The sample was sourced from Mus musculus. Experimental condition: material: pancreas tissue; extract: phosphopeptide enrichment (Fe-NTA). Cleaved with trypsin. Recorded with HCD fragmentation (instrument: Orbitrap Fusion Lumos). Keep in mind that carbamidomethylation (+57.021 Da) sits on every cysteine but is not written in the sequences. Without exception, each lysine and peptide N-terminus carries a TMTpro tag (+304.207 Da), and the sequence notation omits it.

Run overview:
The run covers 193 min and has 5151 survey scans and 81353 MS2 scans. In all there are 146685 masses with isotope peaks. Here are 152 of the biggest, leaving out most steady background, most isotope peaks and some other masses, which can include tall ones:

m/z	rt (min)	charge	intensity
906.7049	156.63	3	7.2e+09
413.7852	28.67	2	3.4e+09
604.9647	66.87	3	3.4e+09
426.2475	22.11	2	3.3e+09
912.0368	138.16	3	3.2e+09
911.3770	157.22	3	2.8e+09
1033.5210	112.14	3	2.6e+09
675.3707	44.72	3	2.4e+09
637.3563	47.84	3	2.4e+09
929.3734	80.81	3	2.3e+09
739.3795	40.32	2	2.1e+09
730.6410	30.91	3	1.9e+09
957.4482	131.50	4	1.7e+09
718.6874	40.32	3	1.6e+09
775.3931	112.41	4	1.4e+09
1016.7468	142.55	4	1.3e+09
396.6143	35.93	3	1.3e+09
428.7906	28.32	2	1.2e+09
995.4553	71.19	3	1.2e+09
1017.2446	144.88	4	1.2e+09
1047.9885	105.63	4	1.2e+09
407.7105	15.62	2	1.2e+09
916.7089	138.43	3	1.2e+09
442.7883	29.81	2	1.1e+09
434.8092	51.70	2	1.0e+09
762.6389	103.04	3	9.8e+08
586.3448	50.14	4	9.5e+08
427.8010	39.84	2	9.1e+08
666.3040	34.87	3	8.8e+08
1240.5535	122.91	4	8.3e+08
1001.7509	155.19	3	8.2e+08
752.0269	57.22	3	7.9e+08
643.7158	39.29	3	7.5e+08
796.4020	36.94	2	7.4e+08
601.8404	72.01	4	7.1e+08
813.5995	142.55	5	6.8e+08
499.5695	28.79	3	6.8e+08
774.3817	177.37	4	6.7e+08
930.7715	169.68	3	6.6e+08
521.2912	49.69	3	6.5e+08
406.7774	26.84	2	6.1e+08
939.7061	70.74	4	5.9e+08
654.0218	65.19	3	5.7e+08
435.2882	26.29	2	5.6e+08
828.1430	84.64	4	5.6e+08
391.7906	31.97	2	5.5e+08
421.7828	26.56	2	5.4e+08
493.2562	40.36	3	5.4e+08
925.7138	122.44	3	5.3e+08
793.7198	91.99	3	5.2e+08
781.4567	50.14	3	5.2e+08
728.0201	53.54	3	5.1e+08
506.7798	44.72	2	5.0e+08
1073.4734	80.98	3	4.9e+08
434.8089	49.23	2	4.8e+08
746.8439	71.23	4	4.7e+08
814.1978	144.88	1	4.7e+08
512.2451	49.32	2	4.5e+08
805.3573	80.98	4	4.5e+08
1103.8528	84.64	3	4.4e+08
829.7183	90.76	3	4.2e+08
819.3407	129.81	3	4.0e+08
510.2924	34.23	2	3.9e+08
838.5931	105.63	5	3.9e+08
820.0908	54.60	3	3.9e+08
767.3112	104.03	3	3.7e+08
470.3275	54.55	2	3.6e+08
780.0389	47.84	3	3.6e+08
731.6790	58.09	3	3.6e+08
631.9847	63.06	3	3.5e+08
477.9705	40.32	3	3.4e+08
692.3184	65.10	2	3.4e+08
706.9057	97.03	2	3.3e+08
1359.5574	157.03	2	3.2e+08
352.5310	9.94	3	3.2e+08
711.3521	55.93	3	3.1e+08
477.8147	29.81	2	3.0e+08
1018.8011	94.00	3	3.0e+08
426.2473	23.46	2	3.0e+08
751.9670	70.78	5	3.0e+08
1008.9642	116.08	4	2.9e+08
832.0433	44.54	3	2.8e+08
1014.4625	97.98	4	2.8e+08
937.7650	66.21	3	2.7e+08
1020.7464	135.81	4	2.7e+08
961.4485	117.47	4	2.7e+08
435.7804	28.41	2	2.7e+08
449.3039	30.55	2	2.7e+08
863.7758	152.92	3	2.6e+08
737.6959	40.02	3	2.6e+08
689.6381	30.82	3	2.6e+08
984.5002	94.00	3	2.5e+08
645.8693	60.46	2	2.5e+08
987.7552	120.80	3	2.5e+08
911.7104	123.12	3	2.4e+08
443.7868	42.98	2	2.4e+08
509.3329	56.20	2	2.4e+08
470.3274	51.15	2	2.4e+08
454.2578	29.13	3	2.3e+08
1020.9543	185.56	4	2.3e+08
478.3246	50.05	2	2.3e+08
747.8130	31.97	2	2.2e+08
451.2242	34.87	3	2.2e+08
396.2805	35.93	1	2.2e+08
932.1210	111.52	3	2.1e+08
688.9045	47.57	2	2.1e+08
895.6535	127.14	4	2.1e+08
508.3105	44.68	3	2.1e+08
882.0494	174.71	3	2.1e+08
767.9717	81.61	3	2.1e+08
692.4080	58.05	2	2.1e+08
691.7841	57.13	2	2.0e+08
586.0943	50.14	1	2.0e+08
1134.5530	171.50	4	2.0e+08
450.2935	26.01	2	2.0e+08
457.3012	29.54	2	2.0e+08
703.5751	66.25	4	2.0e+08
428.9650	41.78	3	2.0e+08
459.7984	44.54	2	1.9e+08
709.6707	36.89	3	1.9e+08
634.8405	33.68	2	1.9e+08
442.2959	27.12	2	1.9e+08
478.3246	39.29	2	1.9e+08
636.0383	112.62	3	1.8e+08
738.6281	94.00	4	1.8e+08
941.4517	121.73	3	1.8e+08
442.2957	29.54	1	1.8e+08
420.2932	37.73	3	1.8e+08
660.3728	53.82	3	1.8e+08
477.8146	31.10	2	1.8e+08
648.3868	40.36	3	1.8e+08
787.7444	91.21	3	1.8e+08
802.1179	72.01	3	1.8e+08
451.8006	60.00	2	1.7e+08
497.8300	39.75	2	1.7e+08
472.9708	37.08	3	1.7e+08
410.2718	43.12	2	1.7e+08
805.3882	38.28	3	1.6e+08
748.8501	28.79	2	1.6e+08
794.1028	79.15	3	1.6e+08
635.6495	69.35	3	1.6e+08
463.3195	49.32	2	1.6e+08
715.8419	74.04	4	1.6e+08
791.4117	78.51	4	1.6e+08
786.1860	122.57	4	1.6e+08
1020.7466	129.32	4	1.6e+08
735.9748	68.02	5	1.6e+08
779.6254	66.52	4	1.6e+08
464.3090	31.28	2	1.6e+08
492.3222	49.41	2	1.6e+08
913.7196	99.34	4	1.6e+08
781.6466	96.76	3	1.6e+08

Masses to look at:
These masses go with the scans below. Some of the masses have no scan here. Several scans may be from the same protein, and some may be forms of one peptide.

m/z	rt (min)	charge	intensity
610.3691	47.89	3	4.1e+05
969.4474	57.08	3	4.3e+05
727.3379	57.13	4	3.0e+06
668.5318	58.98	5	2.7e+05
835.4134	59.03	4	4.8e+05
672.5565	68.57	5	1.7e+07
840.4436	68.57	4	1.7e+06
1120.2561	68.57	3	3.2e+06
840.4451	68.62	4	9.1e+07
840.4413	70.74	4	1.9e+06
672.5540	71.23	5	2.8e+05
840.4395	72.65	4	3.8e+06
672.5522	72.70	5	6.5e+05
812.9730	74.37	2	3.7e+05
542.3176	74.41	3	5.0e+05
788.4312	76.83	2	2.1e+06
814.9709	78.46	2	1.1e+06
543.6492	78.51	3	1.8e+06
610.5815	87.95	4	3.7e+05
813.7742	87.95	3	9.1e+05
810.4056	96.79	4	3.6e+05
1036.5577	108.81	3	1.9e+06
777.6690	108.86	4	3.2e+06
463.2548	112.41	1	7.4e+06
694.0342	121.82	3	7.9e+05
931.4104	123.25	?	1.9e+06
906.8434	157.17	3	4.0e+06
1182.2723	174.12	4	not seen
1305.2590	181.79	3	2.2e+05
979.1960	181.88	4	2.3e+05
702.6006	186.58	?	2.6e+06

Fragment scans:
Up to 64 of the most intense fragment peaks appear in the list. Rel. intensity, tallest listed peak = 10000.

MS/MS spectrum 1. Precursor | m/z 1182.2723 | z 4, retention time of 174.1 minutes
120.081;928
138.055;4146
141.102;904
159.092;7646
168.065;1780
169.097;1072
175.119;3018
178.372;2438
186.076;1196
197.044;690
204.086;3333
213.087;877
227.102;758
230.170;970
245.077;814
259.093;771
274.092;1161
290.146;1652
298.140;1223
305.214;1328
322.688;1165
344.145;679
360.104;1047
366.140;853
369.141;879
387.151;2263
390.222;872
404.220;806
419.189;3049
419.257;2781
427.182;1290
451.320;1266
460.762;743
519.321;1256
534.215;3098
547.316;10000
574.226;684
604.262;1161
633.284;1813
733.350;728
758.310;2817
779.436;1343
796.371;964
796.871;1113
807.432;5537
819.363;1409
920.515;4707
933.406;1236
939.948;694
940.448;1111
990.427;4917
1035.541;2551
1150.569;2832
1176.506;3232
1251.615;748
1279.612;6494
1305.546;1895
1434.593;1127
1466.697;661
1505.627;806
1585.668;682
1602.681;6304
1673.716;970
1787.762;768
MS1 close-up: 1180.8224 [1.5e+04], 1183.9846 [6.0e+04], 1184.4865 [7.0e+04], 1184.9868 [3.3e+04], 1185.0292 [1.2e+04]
ID: NQPYIDDEWSGLNGLSSADPSSDWNAPAEEWGNWVDEDR
Posterior probability: 99%
Protein: Protein LYRIC (Mtdh, Q80WJ7)
Fragment assignments:
547.32 → b2
159.09 → imm. W
1279.61 → b8
1602.68 → y13
807.43 → b4
990.43 → y8
920.52 → b5
1176.51 → y9
534.22 → y4
419.19 → y3
175.12 → y1
1150.57 → b7
419.26 → b1
1035.54 → b6
387.15 → DPSS internal
1305.55 → y10
633.28 → y5
290.15 → y2
819.36 → y6
779.44 → a4
305.21 → whole tag
427.18 → PAEE internal
519.32 → a2
933.41 → y7
298.14 → PAE internal
604.26 → PYIDD internal
1434.59 → y11
169.10 → AP internal
360.10 → DDE internal
1673.72 → y14
141.10 → AP-CO internal
213.09 → DP internal
245.08 → DE internal
1505.63 → y12
259.09 → EE internal
1787.76 → y15
1251.62 → a8
1585.67 → y13-NH3
344.15 → IDD internal

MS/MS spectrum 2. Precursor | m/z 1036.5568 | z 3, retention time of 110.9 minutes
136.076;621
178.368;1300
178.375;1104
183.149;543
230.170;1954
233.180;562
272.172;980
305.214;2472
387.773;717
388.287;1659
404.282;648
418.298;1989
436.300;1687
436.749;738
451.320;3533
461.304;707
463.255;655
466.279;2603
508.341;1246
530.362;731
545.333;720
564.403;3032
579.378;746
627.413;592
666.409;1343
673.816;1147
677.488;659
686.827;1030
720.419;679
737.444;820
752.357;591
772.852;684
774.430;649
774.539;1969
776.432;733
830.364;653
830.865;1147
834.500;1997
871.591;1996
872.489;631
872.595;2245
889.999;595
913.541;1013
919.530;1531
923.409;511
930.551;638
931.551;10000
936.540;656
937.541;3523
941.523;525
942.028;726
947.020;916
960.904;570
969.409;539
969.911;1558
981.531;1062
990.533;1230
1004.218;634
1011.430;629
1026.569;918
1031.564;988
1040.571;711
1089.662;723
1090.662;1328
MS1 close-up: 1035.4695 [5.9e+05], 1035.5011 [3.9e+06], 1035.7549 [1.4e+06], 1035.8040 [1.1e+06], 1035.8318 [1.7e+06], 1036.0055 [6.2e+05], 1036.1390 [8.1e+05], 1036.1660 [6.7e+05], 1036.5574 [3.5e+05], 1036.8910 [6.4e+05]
ID: LSSQLS[Phospho]EEKWNSVPPASAGK
Posterior probability: 80%
Lower-ranked matches: LSS[Phospho]QLSEEKWNSVPPASAGK 10%; LS[Phospho]SQLSEEKWNSVPPASAGK 5%
Protein: Protein LYRIC (Mtdh, Q80WJ7)
Fragment assignments for the first candidate:
931.55 → y7
451.32 → y1
466.28 → y7++
305.21 → whole tag
834.50 → y6
418.30 → b1
666.41 → y4
508.34 → y2
990.53 → b12-H3PO4++
913.54 → y7-H2O
1031.56 → b7-H3PO4
947.02 → b11-H3PO4++
737.44 → y5
579.38 → y3
720.42 → b4
890.00 → b10-H3PO4++

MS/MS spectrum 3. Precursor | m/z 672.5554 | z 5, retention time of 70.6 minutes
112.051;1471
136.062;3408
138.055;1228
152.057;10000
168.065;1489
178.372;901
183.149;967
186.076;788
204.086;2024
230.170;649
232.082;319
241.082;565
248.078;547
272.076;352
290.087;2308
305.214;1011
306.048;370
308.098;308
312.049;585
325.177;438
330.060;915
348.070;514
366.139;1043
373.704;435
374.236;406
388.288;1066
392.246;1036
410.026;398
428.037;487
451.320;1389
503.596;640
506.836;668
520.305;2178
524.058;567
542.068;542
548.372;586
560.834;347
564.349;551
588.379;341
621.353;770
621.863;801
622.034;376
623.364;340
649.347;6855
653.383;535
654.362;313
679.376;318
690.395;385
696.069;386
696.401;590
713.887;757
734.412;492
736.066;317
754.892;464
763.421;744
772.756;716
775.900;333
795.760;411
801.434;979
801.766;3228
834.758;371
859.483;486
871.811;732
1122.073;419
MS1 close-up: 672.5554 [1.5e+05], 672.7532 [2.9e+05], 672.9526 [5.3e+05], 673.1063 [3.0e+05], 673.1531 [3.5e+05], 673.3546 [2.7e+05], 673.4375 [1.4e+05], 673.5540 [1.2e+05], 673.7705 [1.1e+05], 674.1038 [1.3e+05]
ID: SQEPISNDQKVS[Phospho]DDDKEK
Posterior probability: 95%
Protein: Protein LYRIC (Mtdh, Q80WJ7)
Fragment assignments:
649.35 → b3
520.31 → b2
451.32 → y1
392.25 → b1
305.21 → whole tag
621.86 → y5++
621.35 → a3
713.89 → y7-H3PO4++
763.42 → y8-H3PO4++
506.84 → y3++
564.35 → y4++
859.48 → b5
679.38 → y6++

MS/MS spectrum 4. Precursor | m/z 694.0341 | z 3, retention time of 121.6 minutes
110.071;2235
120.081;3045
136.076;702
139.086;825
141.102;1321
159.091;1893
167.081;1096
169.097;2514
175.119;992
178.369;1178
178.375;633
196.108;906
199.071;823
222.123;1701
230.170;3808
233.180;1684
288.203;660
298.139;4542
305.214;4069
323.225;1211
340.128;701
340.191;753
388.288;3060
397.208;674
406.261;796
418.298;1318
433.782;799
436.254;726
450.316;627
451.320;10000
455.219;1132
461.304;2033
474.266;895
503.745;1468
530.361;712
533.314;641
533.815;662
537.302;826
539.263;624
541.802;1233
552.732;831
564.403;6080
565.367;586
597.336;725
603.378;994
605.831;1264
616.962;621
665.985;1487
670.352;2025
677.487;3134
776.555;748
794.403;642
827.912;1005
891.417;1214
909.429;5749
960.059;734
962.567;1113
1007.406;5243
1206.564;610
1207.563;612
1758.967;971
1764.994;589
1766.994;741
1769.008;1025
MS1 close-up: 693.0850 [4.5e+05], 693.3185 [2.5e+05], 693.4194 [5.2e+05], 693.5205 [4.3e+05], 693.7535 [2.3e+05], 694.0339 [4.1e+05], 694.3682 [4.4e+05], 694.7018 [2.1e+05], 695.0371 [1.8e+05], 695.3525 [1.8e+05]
ID: TMS[Phospho]TSDPAEVLIK
Posterior probability: 50%
Lower-ranked matches: TMSTS[Phospho]DPAEVLIK 30%; TMST[Phospho]SDPAEVLIK 20%
Protein: Protein LYRIC (Mtdh, Q80WJ7)
Fragment assignments for the first candidate:
451.32 → y1
564.40 → y2
909.43 → b6-H3PO4
1007.41 → b6
298.14 → PAE internal
305.21 → whole tag
677.49 → y3
537.30 → b2
406.26 → b1
776.56 → y4
397.21 → PAEV internal
794.40 → b5-H3PO4
1207.56 → b9-H3PO4 iso1
1206.56 → b9-H3PO4

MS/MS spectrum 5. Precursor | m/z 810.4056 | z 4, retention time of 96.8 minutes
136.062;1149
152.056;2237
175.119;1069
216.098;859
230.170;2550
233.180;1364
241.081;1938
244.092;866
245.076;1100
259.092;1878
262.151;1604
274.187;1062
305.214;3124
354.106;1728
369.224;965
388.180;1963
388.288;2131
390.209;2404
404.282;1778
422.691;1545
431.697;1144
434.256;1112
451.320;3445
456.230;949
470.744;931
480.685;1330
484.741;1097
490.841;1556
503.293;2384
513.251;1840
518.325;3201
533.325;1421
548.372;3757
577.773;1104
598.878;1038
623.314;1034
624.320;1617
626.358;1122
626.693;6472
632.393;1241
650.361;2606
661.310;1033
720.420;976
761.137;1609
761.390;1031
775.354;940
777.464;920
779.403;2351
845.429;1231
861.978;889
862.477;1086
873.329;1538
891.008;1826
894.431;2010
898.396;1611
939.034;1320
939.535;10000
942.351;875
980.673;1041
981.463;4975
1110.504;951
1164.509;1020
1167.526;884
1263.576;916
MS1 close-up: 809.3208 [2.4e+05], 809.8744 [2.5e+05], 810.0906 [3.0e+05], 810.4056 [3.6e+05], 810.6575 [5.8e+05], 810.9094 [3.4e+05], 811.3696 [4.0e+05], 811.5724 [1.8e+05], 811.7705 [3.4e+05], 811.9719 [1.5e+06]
ID: GDS[Phospho]DNSSSQVPPMLQDTDKPK
Posterior probability: 99%
Protein: Protein LYRIC (Mtdh, Q80WJ7)
Fragment assignments:
939.54 → y11++
626.69 → y11+++
548.37 → y2
451.32 → y1
305.21 → whole tag
891.01 → y10++
490.84 → y3++
873.33 → b5
980.67 → y3
598.88 → y5++
661.31 → b4-H3PO4
1164.51 → b9-H3PO4
720.42 → y7++
775.35 → b5-H3PO4
1263.58 → b10-H3PO4
942.35 → b6-H2O

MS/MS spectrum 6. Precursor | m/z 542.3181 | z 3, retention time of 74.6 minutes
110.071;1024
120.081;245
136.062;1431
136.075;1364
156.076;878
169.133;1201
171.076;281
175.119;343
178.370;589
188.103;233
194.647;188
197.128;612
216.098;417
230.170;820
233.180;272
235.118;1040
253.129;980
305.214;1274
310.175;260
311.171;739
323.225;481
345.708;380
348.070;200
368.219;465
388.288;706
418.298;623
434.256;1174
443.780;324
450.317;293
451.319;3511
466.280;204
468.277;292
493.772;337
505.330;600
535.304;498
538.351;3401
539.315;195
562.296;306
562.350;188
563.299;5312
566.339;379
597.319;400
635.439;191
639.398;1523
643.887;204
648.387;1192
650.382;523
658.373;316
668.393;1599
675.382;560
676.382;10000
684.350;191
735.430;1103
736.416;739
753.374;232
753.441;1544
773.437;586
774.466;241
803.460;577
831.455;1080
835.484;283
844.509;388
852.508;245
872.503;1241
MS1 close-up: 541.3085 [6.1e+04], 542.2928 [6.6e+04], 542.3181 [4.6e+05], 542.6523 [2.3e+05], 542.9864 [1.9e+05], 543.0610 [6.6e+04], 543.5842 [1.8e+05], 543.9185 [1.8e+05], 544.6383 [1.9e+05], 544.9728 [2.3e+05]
ID: EELPVNTSK
Posterior probability: 99%
Protein: Protein LYRIC (Mtdh, Q80WJ7)
Fragment assignments:
676.38 → b3
563.30 → b2
451.32 → y1
538.35 → y2
753.44 → y4
639.40 → y3
305.21 → whole tag
872.50 → b5
169.13 → PV-CO internal
648.39 → a3
434.26 → b1
735.43 → y4-H2O
311.17 → PVN internal
736.42 → y4-NH3
197.13 → PV internal
773.44 → b4
535.30 → a2
368.22 → y4-H2O++
216.10 → NT internal
844.51 → a5
658.37 → b3-H2O
835.48 → y5-NH3
852.51 → y5
188.10 → NT-CO internal
466.28 → y6-H2O++

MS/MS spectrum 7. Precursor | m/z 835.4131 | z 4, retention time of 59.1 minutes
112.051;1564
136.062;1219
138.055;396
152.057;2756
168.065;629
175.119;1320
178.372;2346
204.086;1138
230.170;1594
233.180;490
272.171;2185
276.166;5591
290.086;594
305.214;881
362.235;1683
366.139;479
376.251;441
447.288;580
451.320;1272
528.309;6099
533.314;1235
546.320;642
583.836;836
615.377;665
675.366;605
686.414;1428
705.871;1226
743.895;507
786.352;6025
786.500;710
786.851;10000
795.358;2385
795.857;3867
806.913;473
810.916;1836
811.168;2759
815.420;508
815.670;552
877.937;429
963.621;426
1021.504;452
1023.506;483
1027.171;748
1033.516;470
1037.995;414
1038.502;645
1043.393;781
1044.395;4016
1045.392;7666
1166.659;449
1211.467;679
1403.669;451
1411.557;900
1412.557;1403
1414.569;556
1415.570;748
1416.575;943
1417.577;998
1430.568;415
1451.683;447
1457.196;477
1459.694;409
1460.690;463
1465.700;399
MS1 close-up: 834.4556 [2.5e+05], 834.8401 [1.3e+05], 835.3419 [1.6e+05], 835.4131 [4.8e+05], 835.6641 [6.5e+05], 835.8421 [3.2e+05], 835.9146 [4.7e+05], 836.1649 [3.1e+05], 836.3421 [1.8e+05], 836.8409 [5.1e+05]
ID: KQGEDNS[Phospho]HTQDTEDLEKDTR
Posterior probability: 90%
Protein: Protein LYRIC (Mtdh, Q80WJ7)
Fragment assignments:
276.17 → y2
811.17 → precursor-H3PO4++++ iso1
810.92 → precursor-H3PO4++++
175.12 → y1
533.31 → y6++
705.87 → y9++
305.21 → whole tag
583.84 → b5++
1038.50 → y15-H3PO4++ iso1
675.37 → b7-H3PO4++
743.90 → b8-H3PO4++
1166.66 → b5
877.94 → y12++
1038.00 → y15-H3PO4++

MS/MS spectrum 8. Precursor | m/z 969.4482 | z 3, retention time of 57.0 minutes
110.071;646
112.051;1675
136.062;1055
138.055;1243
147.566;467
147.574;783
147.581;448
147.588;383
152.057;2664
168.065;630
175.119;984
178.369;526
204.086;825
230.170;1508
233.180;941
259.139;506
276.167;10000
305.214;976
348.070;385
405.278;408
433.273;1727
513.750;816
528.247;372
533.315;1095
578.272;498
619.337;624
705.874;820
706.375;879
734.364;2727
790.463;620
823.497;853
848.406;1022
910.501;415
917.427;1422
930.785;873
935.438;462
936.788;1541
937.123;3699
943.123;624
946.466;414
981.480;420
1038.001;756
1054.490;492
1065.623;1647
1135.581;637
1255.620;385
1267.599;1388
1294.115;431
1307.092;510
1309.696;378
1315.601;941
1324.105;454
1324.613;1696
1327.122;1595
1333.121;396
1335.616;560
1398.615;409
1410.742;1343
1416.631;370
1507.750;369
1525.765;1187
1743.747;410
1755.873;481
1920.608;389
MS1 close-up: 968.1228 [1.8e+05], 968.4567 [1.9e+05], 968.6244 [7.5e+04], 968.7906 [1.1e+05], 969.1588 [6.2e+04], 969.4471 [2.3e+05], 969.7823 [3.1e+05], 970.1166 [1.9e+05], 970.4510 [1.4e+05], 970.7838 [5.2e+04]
Compared with scan 7, the neutral mass is about 432.30 Da lighter. Shared peaks include that scan's y1, y2, y6++ and y9++. Moved by the same mass: scan 7's b5 to 734.36 (b4 here).
ID: QGEDNS[Phospho]HTQDTEDLEKDTR
Posterior probability: 80%
Lower-ranked matches: QGEDNSHT[Phospho]QDTEDLEKDTR 15%
Protein: Protein LYRIC (Mtdh, Q80WJ7)
Fragment assignments for the first candidate:
276.17 → y2
937.12 → precursor-H3PO4+++ iso1
734.36 → b4
433.27 → b1
1065.62 → y6
936.79 → precursor-H3PO4+++
917.43 → b6-H3PO4
1410.74 → y9
1525.77 → y10
533.32 → y6++
848.41 → b5
175.12 → y1
305.21 → whole tag
706.38 → y9++ iso1
823.50 → y4
705.87 → y9++
1038.00 → y15-H3PO4++
110.07 → imm. H
619.34 → b3
790.46 → DLEK internal
1307.09 → b17-H2O++
259.14 → y2-NH3
578.27 → b8-H3PO4++
1054.49 → b7-H3PO4
946.47 → y13++
1743.75 → b13-H3PO4
1398.62 → b10-H3PO4
405.28 → a1
1309.70 → y8
1507.75 → y10-H2O

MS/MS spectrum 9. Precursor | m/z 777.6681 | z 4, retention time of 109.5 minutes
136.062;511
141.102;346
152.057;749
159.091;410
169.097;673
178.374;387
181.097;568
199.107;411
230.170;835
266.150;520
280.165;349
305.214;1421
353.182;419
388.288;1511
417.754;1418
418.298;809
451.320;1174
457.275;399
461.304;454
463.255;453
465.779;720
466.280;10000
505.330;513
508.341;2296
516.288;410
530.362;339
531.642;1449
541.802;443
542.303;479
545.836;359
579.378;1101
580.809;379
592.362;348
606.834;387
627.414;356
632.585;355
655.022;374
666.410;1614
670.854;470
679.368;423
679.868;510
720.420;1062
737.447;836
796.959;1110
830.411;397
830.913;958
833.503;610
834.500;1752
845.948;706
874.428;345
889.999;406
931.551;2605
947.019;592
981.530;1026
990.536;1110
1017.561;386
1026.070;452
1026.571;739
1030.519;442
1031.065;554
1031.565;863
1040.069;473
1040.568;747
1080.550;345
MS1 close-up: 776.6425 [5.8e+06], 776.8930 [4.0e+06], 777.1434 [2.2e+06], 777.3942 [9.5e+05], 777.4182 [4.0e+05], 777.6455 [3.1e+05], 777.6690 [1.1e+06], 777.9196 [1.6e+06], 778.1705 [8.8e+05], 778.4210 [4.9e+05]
ID: LSSQLS[Phospho]EEKWNSVPPASAGK
Posterior probability: 99%
Protein: Protein LYRIC (Mtdh, Q80WJ7)
Fragment assignments:
466.28 → y7++
931.55 → y7
508.34 → y2
834.50 → y6
666.41 → y4
305.21 → whole tag
417.75 → y6++
451.32 → y1
990.54 → b12-H3PO4++
796.96 → b9-H3PO4++
579.38 → y3
720.42 → b4
1031.57 → b7-H3PO4
737.45 → y5
418.30 → b1
1040.57 → b13-H3PO4++ iso1
845.95 → b9++
169.10 → PA internal
833.50 → b5
947.02 → b11-H3PO4++
266.15 → PPA internal
505.33 → b2
1040.07 → b13-H3PO4++
1030.52 → b12-H2O++
353.18 → PPAS internal
159.09 → imm. W
890.00 → b10-H3PO4++
457.28 → y7-H2O++
592.36 → b3
141.10 → PA-CO internal
1080.55 → b13-NH3++

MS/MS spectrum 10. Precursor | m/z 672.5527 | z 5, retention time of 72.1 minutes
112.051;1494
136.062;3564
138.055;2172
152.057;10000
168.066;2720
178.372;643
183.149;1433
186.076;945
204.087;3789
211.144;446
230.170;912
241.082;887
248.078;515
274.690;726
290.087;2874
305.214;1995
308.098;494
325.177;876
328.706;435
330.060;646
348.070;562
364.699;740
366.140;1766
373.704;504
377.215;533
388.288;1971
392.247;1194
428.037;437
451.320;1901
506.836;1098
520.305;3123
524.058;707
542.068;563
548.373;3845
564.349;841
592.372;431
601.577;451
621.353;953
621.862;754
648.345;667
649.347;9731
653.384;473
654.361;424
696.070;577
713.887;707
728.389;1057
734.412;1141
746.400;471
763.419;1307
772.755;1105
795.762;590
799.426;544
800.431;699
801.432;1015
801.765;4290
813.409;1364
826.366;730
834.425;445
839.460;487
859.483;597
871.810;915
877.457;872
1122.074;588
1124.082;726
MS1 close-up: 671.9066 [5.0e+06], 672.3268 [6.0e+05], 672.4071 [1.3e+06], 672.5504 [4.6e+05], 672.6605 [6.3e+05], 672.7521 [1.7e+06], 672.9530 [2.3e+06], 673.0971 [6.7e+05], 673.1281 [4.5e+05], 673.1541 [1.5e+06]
The same precursor as scan 3, but 2 min later. Shared peaks include that scan's b1, b2, b3, b5, y1, y3++, y4++ and y5++.
ID: SQEPISNDQKVS[Phospho]DDDKEK
Posterior probability: 95%
Protein: Protein LYRIC (Mtdh, Q80WJ7)
Fragment assignments:
649.35 → b3
520.31 → b2
305.21 → whole tag
451.32 → y1
763.42 → y8-H3PO4++
392.25 → b1
506.84 → y3++
728.39 → b4-H2O
621.35 → a3
564.35 → y4++
621.86 → y5++
713.89 → y7-H3PO4++
859.48 → b5
746.40 → b4

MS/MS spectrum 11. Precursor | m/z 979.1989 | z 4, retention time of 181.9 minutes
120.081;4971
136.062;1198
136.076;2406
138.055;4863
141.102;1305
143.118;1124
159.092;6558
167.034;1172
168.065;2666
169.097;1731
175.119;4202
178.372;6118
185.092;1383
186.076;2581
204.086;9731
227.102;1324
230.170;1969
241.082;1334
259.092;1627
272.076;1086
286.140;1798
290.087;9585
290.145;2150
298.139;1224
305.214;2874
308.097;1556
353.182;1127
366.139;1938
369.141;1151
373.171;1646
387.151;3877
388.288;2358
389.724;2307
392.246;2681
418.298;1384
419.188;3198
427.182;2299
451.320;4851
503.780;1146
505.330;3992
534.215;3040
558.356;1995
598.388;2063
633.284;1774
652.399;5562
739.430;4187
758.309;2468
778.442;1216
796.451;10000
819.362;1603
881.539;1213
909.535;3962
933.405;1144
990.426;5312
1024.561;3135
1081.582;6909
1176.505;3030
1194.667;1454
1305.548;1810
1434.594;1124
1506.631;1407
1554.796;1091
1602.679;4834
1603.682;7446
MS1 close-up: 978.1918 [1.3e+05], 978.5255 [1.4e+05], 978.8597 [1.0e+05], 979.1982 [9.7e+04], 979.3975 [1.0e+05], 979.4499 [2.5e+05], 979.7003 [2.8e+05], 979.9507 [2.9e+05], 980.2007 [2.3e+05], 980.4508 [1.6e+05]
ID: SIFSGIDGLSSADPSSDWNAPAEEWGNWVDEDR
Posterior probability: 99%
Protein: a variant or close relative of Protein LYRIC (Mtdh, Q80WJ7)
Fragment assignments:
796.45 → b5
1603.68 → y13 iso1
1081.58 → b8
159.09 → imm. W
652.40 → b3
990.43 → y8
120.08 → imm. F
1602.68 → y13
175.12 → y1
739.43 → b4
505.33 → b2
909.54 → b6
387.15 → DPSS internal
419.19 → y3
1024.56 → b7
534.22 → y4
1176.51 → y9
305.21 → whole tag
392.25 → b1
427.18 → PAEE internal
290.15 → y2
1305.55 → y10
286.14 → GID internal
633.28 → y5
169.10 → AP internal
373.17 → SGID internal
259.09 → EE internal
819.36 → y6
1194.67 → b9
185.09 → PS internal
241.08 → EE-H2O internal
141.10 → AP-CO internal
298.14 → PAE internal
778.44 → b5-H2O
881.54 → a6
933.41 → y7
1434.59 → y11
1554.80 → b13

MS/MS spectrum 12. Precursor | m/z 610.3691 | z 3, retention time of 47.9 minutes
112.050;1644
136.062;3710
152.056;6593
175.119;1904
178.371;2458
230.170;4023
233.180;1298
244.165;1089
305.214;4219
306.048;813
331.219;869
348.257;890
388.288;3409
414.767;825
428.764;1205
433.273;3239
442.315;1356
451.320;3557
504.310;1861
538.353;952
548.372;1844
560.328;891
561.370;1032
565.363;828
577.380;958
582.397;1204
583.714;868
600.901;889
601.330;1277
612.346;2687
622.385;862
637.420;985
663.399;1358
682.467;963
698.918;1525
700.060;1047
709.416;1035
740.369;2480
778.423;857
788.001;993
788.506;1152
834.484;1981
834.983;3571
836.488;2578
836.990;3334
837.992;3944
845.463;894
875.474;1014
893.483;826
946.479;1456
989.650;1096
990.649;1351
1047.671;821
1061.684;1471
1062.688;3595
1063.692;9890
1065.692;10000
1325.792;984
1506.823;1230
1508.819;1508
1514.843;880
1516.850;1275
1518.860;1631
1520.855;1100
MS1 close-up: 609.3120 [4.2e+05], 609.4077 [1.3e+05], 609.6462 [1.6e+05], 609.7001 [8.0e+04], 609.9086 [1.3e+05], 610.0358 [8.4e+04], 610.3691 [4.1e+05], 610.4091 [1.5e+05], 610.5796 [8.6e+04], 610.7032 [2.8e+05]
ID: QAPETDKK
Posterior probability: 90%
Protein: Protein LYRIC (Mtdh, Q80WJ7)
Fragment assignments:
305.21 → whole tag
451.32 → y1
433.27 → b1
504.31 → b2
698.92 → y7++
946.48 → b6
663.40 → y6++
442.32 → y2++
1325.79 → y6

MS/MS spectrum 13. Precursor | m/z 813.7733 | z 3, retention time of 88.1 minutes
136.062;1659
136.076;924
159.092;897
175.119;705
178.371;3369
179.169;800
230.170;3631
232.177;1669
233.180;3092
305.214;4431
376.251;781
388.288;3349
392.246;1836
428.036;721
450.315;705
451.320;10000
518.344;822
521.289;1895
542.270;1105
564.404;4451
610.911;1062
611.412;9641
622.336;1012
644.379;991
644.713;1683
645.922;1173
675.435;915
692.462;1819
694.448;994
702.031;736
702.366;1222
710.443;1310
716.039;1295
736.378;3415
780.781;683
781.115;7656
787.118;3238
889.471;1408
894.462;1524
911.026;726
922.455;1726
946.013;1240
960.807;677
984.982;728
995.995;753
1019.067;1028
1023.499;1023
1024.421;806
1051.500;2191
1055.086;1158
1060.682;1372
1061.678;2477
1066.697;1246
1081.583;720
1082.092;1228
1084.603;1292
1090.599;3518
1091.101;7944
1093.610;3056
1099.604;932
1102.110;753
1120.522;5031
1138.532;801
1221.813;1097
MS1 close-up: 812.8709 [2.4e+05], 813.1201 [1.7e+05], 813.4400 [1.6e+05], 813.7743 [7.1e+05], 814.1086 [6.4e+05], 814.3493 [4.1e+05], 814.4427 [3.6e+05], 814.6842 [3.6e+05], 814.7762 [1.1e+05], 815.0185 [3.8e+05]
ID: SETNWES[Phospho]PKQIK
Posterior probability: 99%
Protein: Protein LYRIC (Mtdh, Q80WJ7)
Fragment assignments:
451.32 → y1
611.41 → y5++
781.12 → precursor-H3PO4+++
1120.52 → b7-H3PO4
564.40 → y2
305.21 → whole tag
736.38 → b4
1051.50 → b6
521.29 → b2
392.25 → b1
692.46 → y3
922.46 → b5
894.46 → a5
889.47 → b10-H3PO4++
710.44 → y7-H3PO4++
946.01 → b11-H3PO4++
645.92 → y6-H3PO4++
1221.81 → y5
1023.50 → a6
622.34 → b3
675.44 → y3-NH3
159.09 → imm. W
911.03 → y10-H3PO4++

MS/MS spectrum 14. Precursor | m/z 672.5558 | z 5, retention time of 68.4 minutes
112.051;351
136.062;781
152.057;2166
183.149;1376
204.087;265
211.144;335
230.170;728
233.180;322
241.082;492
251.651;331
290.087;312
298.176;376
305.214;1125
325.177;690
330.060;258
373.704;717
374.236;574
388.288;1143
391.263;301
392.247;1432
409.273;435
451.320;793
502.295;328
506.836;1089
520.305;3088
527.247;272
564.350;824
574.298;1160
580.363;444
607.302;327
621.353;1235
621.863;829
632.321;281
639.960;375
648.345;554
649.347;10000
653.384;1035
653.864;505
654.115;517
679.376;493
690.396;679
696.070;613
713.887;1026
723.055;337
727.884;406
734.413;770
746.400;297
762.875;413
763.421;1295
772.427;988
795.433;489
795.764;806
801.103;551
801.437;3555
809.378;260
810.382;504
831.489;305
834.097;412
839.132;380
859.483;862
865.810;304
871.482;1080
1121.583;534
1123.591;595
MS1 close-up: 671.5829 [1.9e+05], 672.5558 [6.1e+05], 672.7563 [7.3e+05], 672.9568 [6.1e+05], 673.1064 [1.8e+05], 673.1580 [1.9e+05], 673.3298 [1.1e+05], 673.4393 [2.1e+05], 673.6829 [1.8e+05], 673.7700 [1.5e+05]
Same precursor as scan 3, but 2 min earlier. Recurring here: that scan's b2, b3, b5, y1, y3++, y4++, y5++ and y6++.
ID: SQEPISNDQKVS[Phospho]DDDKEK
Posterior probability: 95%
Protein: Protein LYRIC (Mtdh, Q80WJ7)
Fragment assignments:
649.35 → b3
520.31 → b2
392.25 → b1
183.15 → PI-CO internal
763.42 → y8-H3PO4++
621.35 → a3
305.21 → whole tag
506.84 → y3++
713.89 → y7-H3PO4++
859.48 → b5
621.86 → y5++
564.35 → y4++
451.32 → y1
679.38 → y6++
580.36 → y2
762.88 → y7++
834.10 → y13+++
298.18 → PIS internal
211.14 → PI internal
502.30 → b2-H2O
831.49 → a5
746.40 → b4
632.32 → b3-NH3
527.25 → PISND internal

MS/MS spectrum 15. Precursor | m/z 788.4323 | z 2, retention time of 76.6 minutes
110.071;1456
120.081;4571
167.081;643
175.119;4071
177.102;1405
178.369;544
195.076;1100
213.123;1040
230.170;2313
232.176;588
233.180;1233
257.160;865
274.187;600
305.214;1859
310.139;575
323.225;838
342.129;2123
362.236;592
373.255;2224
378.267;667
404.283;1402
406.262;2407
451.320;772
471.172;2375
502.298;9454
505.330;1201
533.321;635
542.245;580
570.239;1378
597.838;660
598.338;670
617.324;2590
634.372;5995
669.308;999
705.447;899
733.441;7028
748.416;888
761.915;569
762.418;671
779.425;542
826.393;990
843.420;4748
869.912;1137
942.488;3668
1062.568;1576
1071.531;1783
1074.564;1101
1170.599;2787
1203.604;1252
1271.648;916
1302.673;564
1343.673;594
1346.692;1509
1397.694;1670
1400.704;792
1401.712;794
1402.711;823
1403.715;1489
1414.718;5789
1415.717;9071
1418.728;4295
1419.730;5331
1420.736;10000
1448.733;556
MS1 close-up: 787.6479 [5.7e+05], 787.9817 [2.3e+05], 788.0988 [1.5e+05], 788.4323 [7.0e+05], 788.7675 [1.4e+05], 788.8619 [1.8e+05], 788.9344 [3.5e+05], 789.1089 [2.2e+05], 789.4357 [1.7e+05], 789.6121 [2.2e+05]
ID: TVEVPEDEVVR
Posterior probability: 99%
Protein: Protein LYRIC (Mtdh, Q80WJ7)
Fragment assignments:
502.30 → y4
733.44 → b4
634.37 → b3
843.42 → y7
175.12 → y1
942.49 → y8
1170.60 → y10
617.32 → y5
406.26 → b1
471.17 → PEDE internal
373.26 → y3
342.13 → PED internal
305.21 → whole tag
1071.53 → y9
570.24 → PEDEV internal
1203.60 → b8
505.33 → b2
1074.56 → b7
669.31 → PEDEVV internal
826.39 → y7-NH3
705.45 → a4
257.16 → y2-NH3
378.27 → a1
274.19 → y2
1302.67 → b9
779.43 → precursor-H2O++

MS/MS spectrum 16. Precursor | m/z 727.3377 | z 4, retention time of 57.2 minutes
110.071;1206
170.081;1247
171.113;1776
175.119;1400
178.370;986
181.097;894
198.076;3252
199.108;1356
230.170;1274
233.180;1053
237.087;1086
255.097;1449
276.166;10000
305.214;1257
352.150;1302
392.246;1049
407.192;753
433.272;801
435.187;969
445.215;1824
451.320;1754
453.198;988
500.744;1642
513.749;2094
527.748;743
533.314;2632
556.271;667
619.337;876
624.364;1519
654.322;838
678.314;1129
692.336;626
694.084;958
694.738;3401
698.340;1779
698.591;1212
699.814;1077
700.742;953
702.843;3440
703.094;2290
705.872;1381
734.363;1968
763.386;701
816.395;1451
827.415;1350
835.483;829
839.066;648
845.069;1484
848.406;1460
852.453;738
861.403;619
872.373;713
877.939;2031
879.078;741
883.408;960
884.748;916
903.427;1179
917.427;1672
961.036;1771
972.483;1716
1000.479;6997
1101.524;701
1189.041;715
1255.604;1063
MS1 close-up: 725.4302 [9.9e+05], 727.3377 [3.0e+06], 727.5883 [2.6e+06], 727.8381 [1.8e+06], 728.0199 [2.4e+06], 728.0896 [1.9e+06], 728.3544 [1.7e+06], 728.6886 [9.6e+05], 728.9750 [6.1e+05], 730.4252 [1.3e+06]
Compared with scan 7, this peptide measures about 432.30 Da lighter. The peaks in common include that scan's y1, y2, y6++, y9++ and y12++. Shifted by that mass: scan 7's b5 to 734.36 (b4 here).
ID: QGEDNS[Phospho]HTQDTEDLEKDTR
Posterior probability: 99%
Protein: Protein LYRIC (Mtdh, Q80WJ7)
Fragment assignments:
276.17 → y2
702.84 → precursor-H3PO4++++
533.31 → y6++
703.09 → precursor-H3PO4++++ iso1
877.94 → y12++
734.36 → b4
917.43 → b6-H3PO4
848.41 → b5
175.12 → y1
705.87 → y9++
827.42 → y11++
305.21 → whole tag
110.07 → imm. H
699.81 → b10-H3PO4++
619.34 → b3
433.27 → b1
527.75 → b7-H3PO4++
872.37 → b13-H3PO4++
763.39 → y10++

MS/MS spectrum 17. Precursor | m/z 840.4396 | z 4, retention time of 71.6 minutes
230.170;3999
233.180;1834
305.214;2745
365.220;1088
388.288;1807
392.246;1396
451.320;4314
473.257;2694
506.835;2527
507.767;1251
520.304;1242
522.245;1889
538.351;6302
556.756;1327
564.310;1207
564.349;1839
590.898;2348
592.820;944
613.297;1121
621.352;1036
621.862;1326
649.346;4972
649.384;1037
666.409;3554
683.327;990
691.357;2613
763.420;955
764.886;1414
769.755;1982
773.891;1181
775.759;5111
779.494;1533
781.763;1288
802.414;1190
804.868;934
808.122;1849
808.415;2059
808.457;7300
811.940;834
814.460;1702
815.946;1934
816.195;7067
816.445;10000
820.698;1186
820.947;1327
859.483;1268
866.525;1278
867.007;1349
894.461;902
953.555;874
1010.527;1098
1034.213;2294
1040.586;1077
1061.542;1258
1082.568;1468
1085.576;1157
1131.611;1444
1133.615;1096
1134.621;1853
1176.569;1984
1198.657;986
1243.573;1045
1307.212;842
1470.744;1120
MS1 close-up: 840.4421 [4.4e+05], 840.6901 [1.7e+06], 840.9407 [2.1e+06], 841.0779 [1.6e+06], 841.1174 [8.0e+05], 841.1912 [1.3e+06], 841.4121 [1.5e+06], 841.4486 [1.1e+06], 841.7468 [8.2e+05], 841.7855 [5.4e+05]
Same neutral mass as scan 10, in a different charge state. Shared peaks include that scan's b1, b2, b3, b5, y1, y3++, y4++ and y5++.
ID: SQEPISNDQKVS[Phospho]DDDKEK
Posterior probability: 90%
Lower-ranked matches: SQEPIS[Phospho]NDQKVSDDDKEK 10%
Protein: Protein LYRIC (Mtdh, Q80WJ7)
Fragment assignments for the first candidate:
816.45 → precursor-H3PO4++++ iso2
816.20 → precursor-H3PO4++++ iso1
649.35 → b3
451.32 → y1
305.21 → whole tag
506.84 → y3++
815.95 → precursor-H3PO4++++
564.35 → y4++
392.25 → b1
621.86 → y5++
859.48 → b5
520.30 → b2
621.35 → a3
763.42 → y8-H3PO4++

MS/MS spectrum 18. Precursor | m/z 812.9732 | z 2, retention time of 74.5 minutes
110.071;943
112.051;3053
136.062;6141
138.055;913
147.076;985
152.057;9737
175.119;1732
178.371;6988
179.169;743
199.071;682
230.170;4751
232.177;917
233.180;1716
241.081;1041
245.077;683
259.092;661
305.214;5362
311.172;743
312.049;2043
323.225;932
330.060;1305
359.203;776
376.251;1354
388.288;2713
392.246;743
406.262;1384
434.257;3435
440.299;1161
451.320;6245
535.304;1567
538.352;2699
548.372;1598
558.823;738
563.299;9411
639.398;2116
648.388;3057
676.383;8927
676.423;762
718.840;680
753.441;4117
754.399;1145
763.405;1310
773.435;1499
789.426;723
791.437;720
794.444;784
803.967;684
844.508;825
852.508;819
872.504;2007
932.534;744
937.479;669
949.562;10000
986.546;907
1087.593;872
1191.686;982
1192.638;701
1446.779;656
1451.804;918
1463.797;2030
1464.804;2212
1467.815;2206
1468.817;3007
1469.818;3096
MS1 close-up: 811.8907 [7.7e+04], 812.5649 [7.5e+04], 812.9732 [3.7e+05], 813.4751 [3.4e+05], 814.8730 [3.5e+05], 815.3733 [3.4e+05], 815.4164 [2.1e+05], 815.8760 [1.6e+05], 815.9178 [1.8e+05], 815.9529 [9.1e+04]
The same neutral mass as scan 6, at another charge and at about the same time. Shared peaks include scan 6's b3, b4, b5, y1, y2, y3, y4 and y5.
ID: EELPVNTSK
Posterior probability: 99%
Protein: Protein LYRIC (Mtdh, Q80WJ7)
Fragment assignments:
949.56 → y6
563.30 → b2
676.38 → b3
451.32 → y1
305.21 → whole tag
753.44 → y4
434.26 → b1
648.39 → a3
538.35 → y2
639.40 → y3
872.50 → b5
535.30 → a2
773.44 → b4
406.26 → a1
1191.69 → y8
986.55 → b6
1087.59 → b7
844.51 → a5
852.51 → y5
932.53 → y6-NH3
311.17 → PVN internal
803.97 → precursor-H2O++

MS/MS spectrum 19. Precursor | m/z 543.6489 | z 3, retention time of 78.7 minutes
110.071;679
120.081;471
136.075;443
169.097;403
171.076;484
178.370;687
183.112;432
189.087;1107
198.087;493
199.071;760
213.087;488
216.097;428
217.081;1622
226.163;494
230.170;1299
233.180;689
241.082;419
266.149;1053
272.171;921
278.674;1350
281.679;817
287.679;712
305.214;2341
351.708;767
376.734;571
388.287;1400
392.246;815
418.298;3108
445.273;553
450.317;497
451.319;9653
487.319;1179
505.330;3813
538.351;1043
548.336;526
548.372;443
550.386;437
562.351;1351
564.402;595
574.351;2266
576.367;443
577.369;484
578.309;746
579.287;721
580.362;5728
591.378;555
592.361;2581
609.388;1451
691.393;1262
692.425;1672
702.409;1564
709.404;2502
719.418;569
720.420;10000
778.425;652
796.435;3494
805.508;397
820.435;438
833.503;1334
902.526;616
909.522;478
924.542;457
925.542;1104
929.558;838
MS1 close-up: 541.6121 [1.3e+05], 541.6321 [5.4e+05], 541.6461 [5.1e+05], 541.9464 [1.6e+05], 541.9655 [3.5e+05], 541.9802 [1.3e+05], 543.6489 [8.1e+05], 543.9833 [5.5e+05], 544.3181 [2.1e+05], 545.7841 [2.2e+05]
Against scan 9, this peptide measures about 1478.72 Da lighter. The peaks in common include that scan's b1, b2, b3, b4, b5 and y1.
ID: LSSQLSEEK
Posterior probability: 99%
Protein: Protein LYRIC (Mtdh, Q80WJ7)
Fragment assignments:
720.42 → b4
451.32 → y1
580.36 → y2
505.33 → b2
796.44 → y4
418.30 → b1
592.36 → b3
709.40 → y3
305.21 → whole tag
574.35 → b3-H2O
692.43 → a4
217.08 → SE internal
702.41 → b4-H2O
562.35 → y2-H2O
833.50 → b5
691.39 → y3-H2O
487.32 → b2-H2O
189.09 → SE-CO internal
281.68 → y2-H2O++
199.07 → SE-H2O internal
778.43 → y4-H2O
902.53 → b6-H2O
226.16 → y1++
198.09 → SQ-H2O internal
909.52 → y5
216.10 → SQ internal
805.51 → a5

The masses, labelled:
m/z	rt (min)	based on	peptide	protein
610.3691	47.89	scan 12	QAPETDKK	Mtdh
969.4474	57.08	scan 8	QGEDNS[Phospho]HTQDTEDLEKDTR (site uncertain)	Mtdh
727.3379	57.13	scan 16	QGEDNS[Phospho]HTQDTEDLEKDTR	Mtdh
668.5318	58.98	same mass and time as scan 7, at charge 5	KQGEDNS[Phospho]HTQDTEDLEKDTR	Mtdh
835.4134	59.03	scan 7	KQGEDNS[Phospho]HTQDTEDLEKDTR	Mtdh
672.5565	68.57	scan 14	SQEPISNDQKVS[Phospho]DDDKEK	Mtdh
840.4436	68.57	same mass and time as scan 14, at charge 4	SQEPISNDQKVS[Phospho]DDDKEK	Mtdh
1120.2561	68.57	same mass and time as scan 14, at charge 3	SQEPISNDQKVS[Phospho]DDDKEK	Mtdh
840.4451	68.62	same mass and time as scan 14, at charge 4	SQEPISNDQKVS[Phospho]DDDKEK	Mtdh
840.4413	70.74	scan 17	SQEPISNDQKVS[Phospho]DDDKEK (site uncertain)	Mtdh
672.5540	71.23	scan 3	SQEPISNDQKVS[Phospho]DDDKEK	Mtdh
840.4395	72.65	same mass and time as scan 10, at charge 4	SQEPISNDQKVS[Phospho]DDDKEK	Mtdh
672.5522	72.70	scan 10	SQEPISNDQKVS[Phospho]DDDKEK	Mtdh
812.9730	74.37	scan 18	EELPVNTSK	Mtdh
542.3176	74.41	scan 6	EELPVNTSK	Mtdh
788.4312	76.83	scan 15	TVEVPEDEVVR	Mtdh
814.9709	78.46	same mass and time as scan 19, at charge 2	LSSQLSEEK	Mtdh
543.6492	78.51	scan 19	LSSQLSEEK	Mtdh
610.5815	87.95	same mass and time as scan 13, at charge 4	SETNWES[Phospho]PKQIK	Mtdh
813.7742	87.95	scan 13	SETNWES[Phospho]PKQIK	Mtdh
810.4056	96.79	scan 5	GDS[Phospho]DNSSSQVPPMLQDTDKPK	Mtdh
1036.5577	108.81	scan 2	LSSQLS[Phospho]EEKWNSVPPASAGK (site uncertain)	Mtdh
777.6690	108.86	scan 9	LSSQLS[Phospho]EEKWNSVPPASAGK	Mtdh
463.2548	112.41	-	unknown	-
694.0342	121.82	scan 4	TMS[Phospho]TSDPAEVLIK (site uncertain)	Mtdh
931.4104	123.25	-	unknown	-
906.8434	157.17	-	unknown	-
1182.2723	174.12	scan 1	NQPYIDDEWSGLNGLSSADPSSDWNAPAEEWGNWVDEDR	Mtdh
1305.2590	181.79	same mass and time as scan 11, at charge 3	SIFSGIDGLSSADPSSDWNAPAEEWGNWVDEDR	a variant or close relative of Mtdh
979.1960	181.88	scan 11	SIFSGIDGLSSADPSSDWNAPAEEWGNWVDEDR	a variant or close relative of Mtdh
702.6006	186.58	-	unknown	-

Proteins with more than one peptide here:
- Scans 1, 2, 3, 4, 5, 6, 7, 8, 9, 10, 11, 12, 13, 14, 15, 16, 17, 18 and 19: 13 peptides of Protein LYRIC (Mtdh, Q80WJ7) or of its close relatives.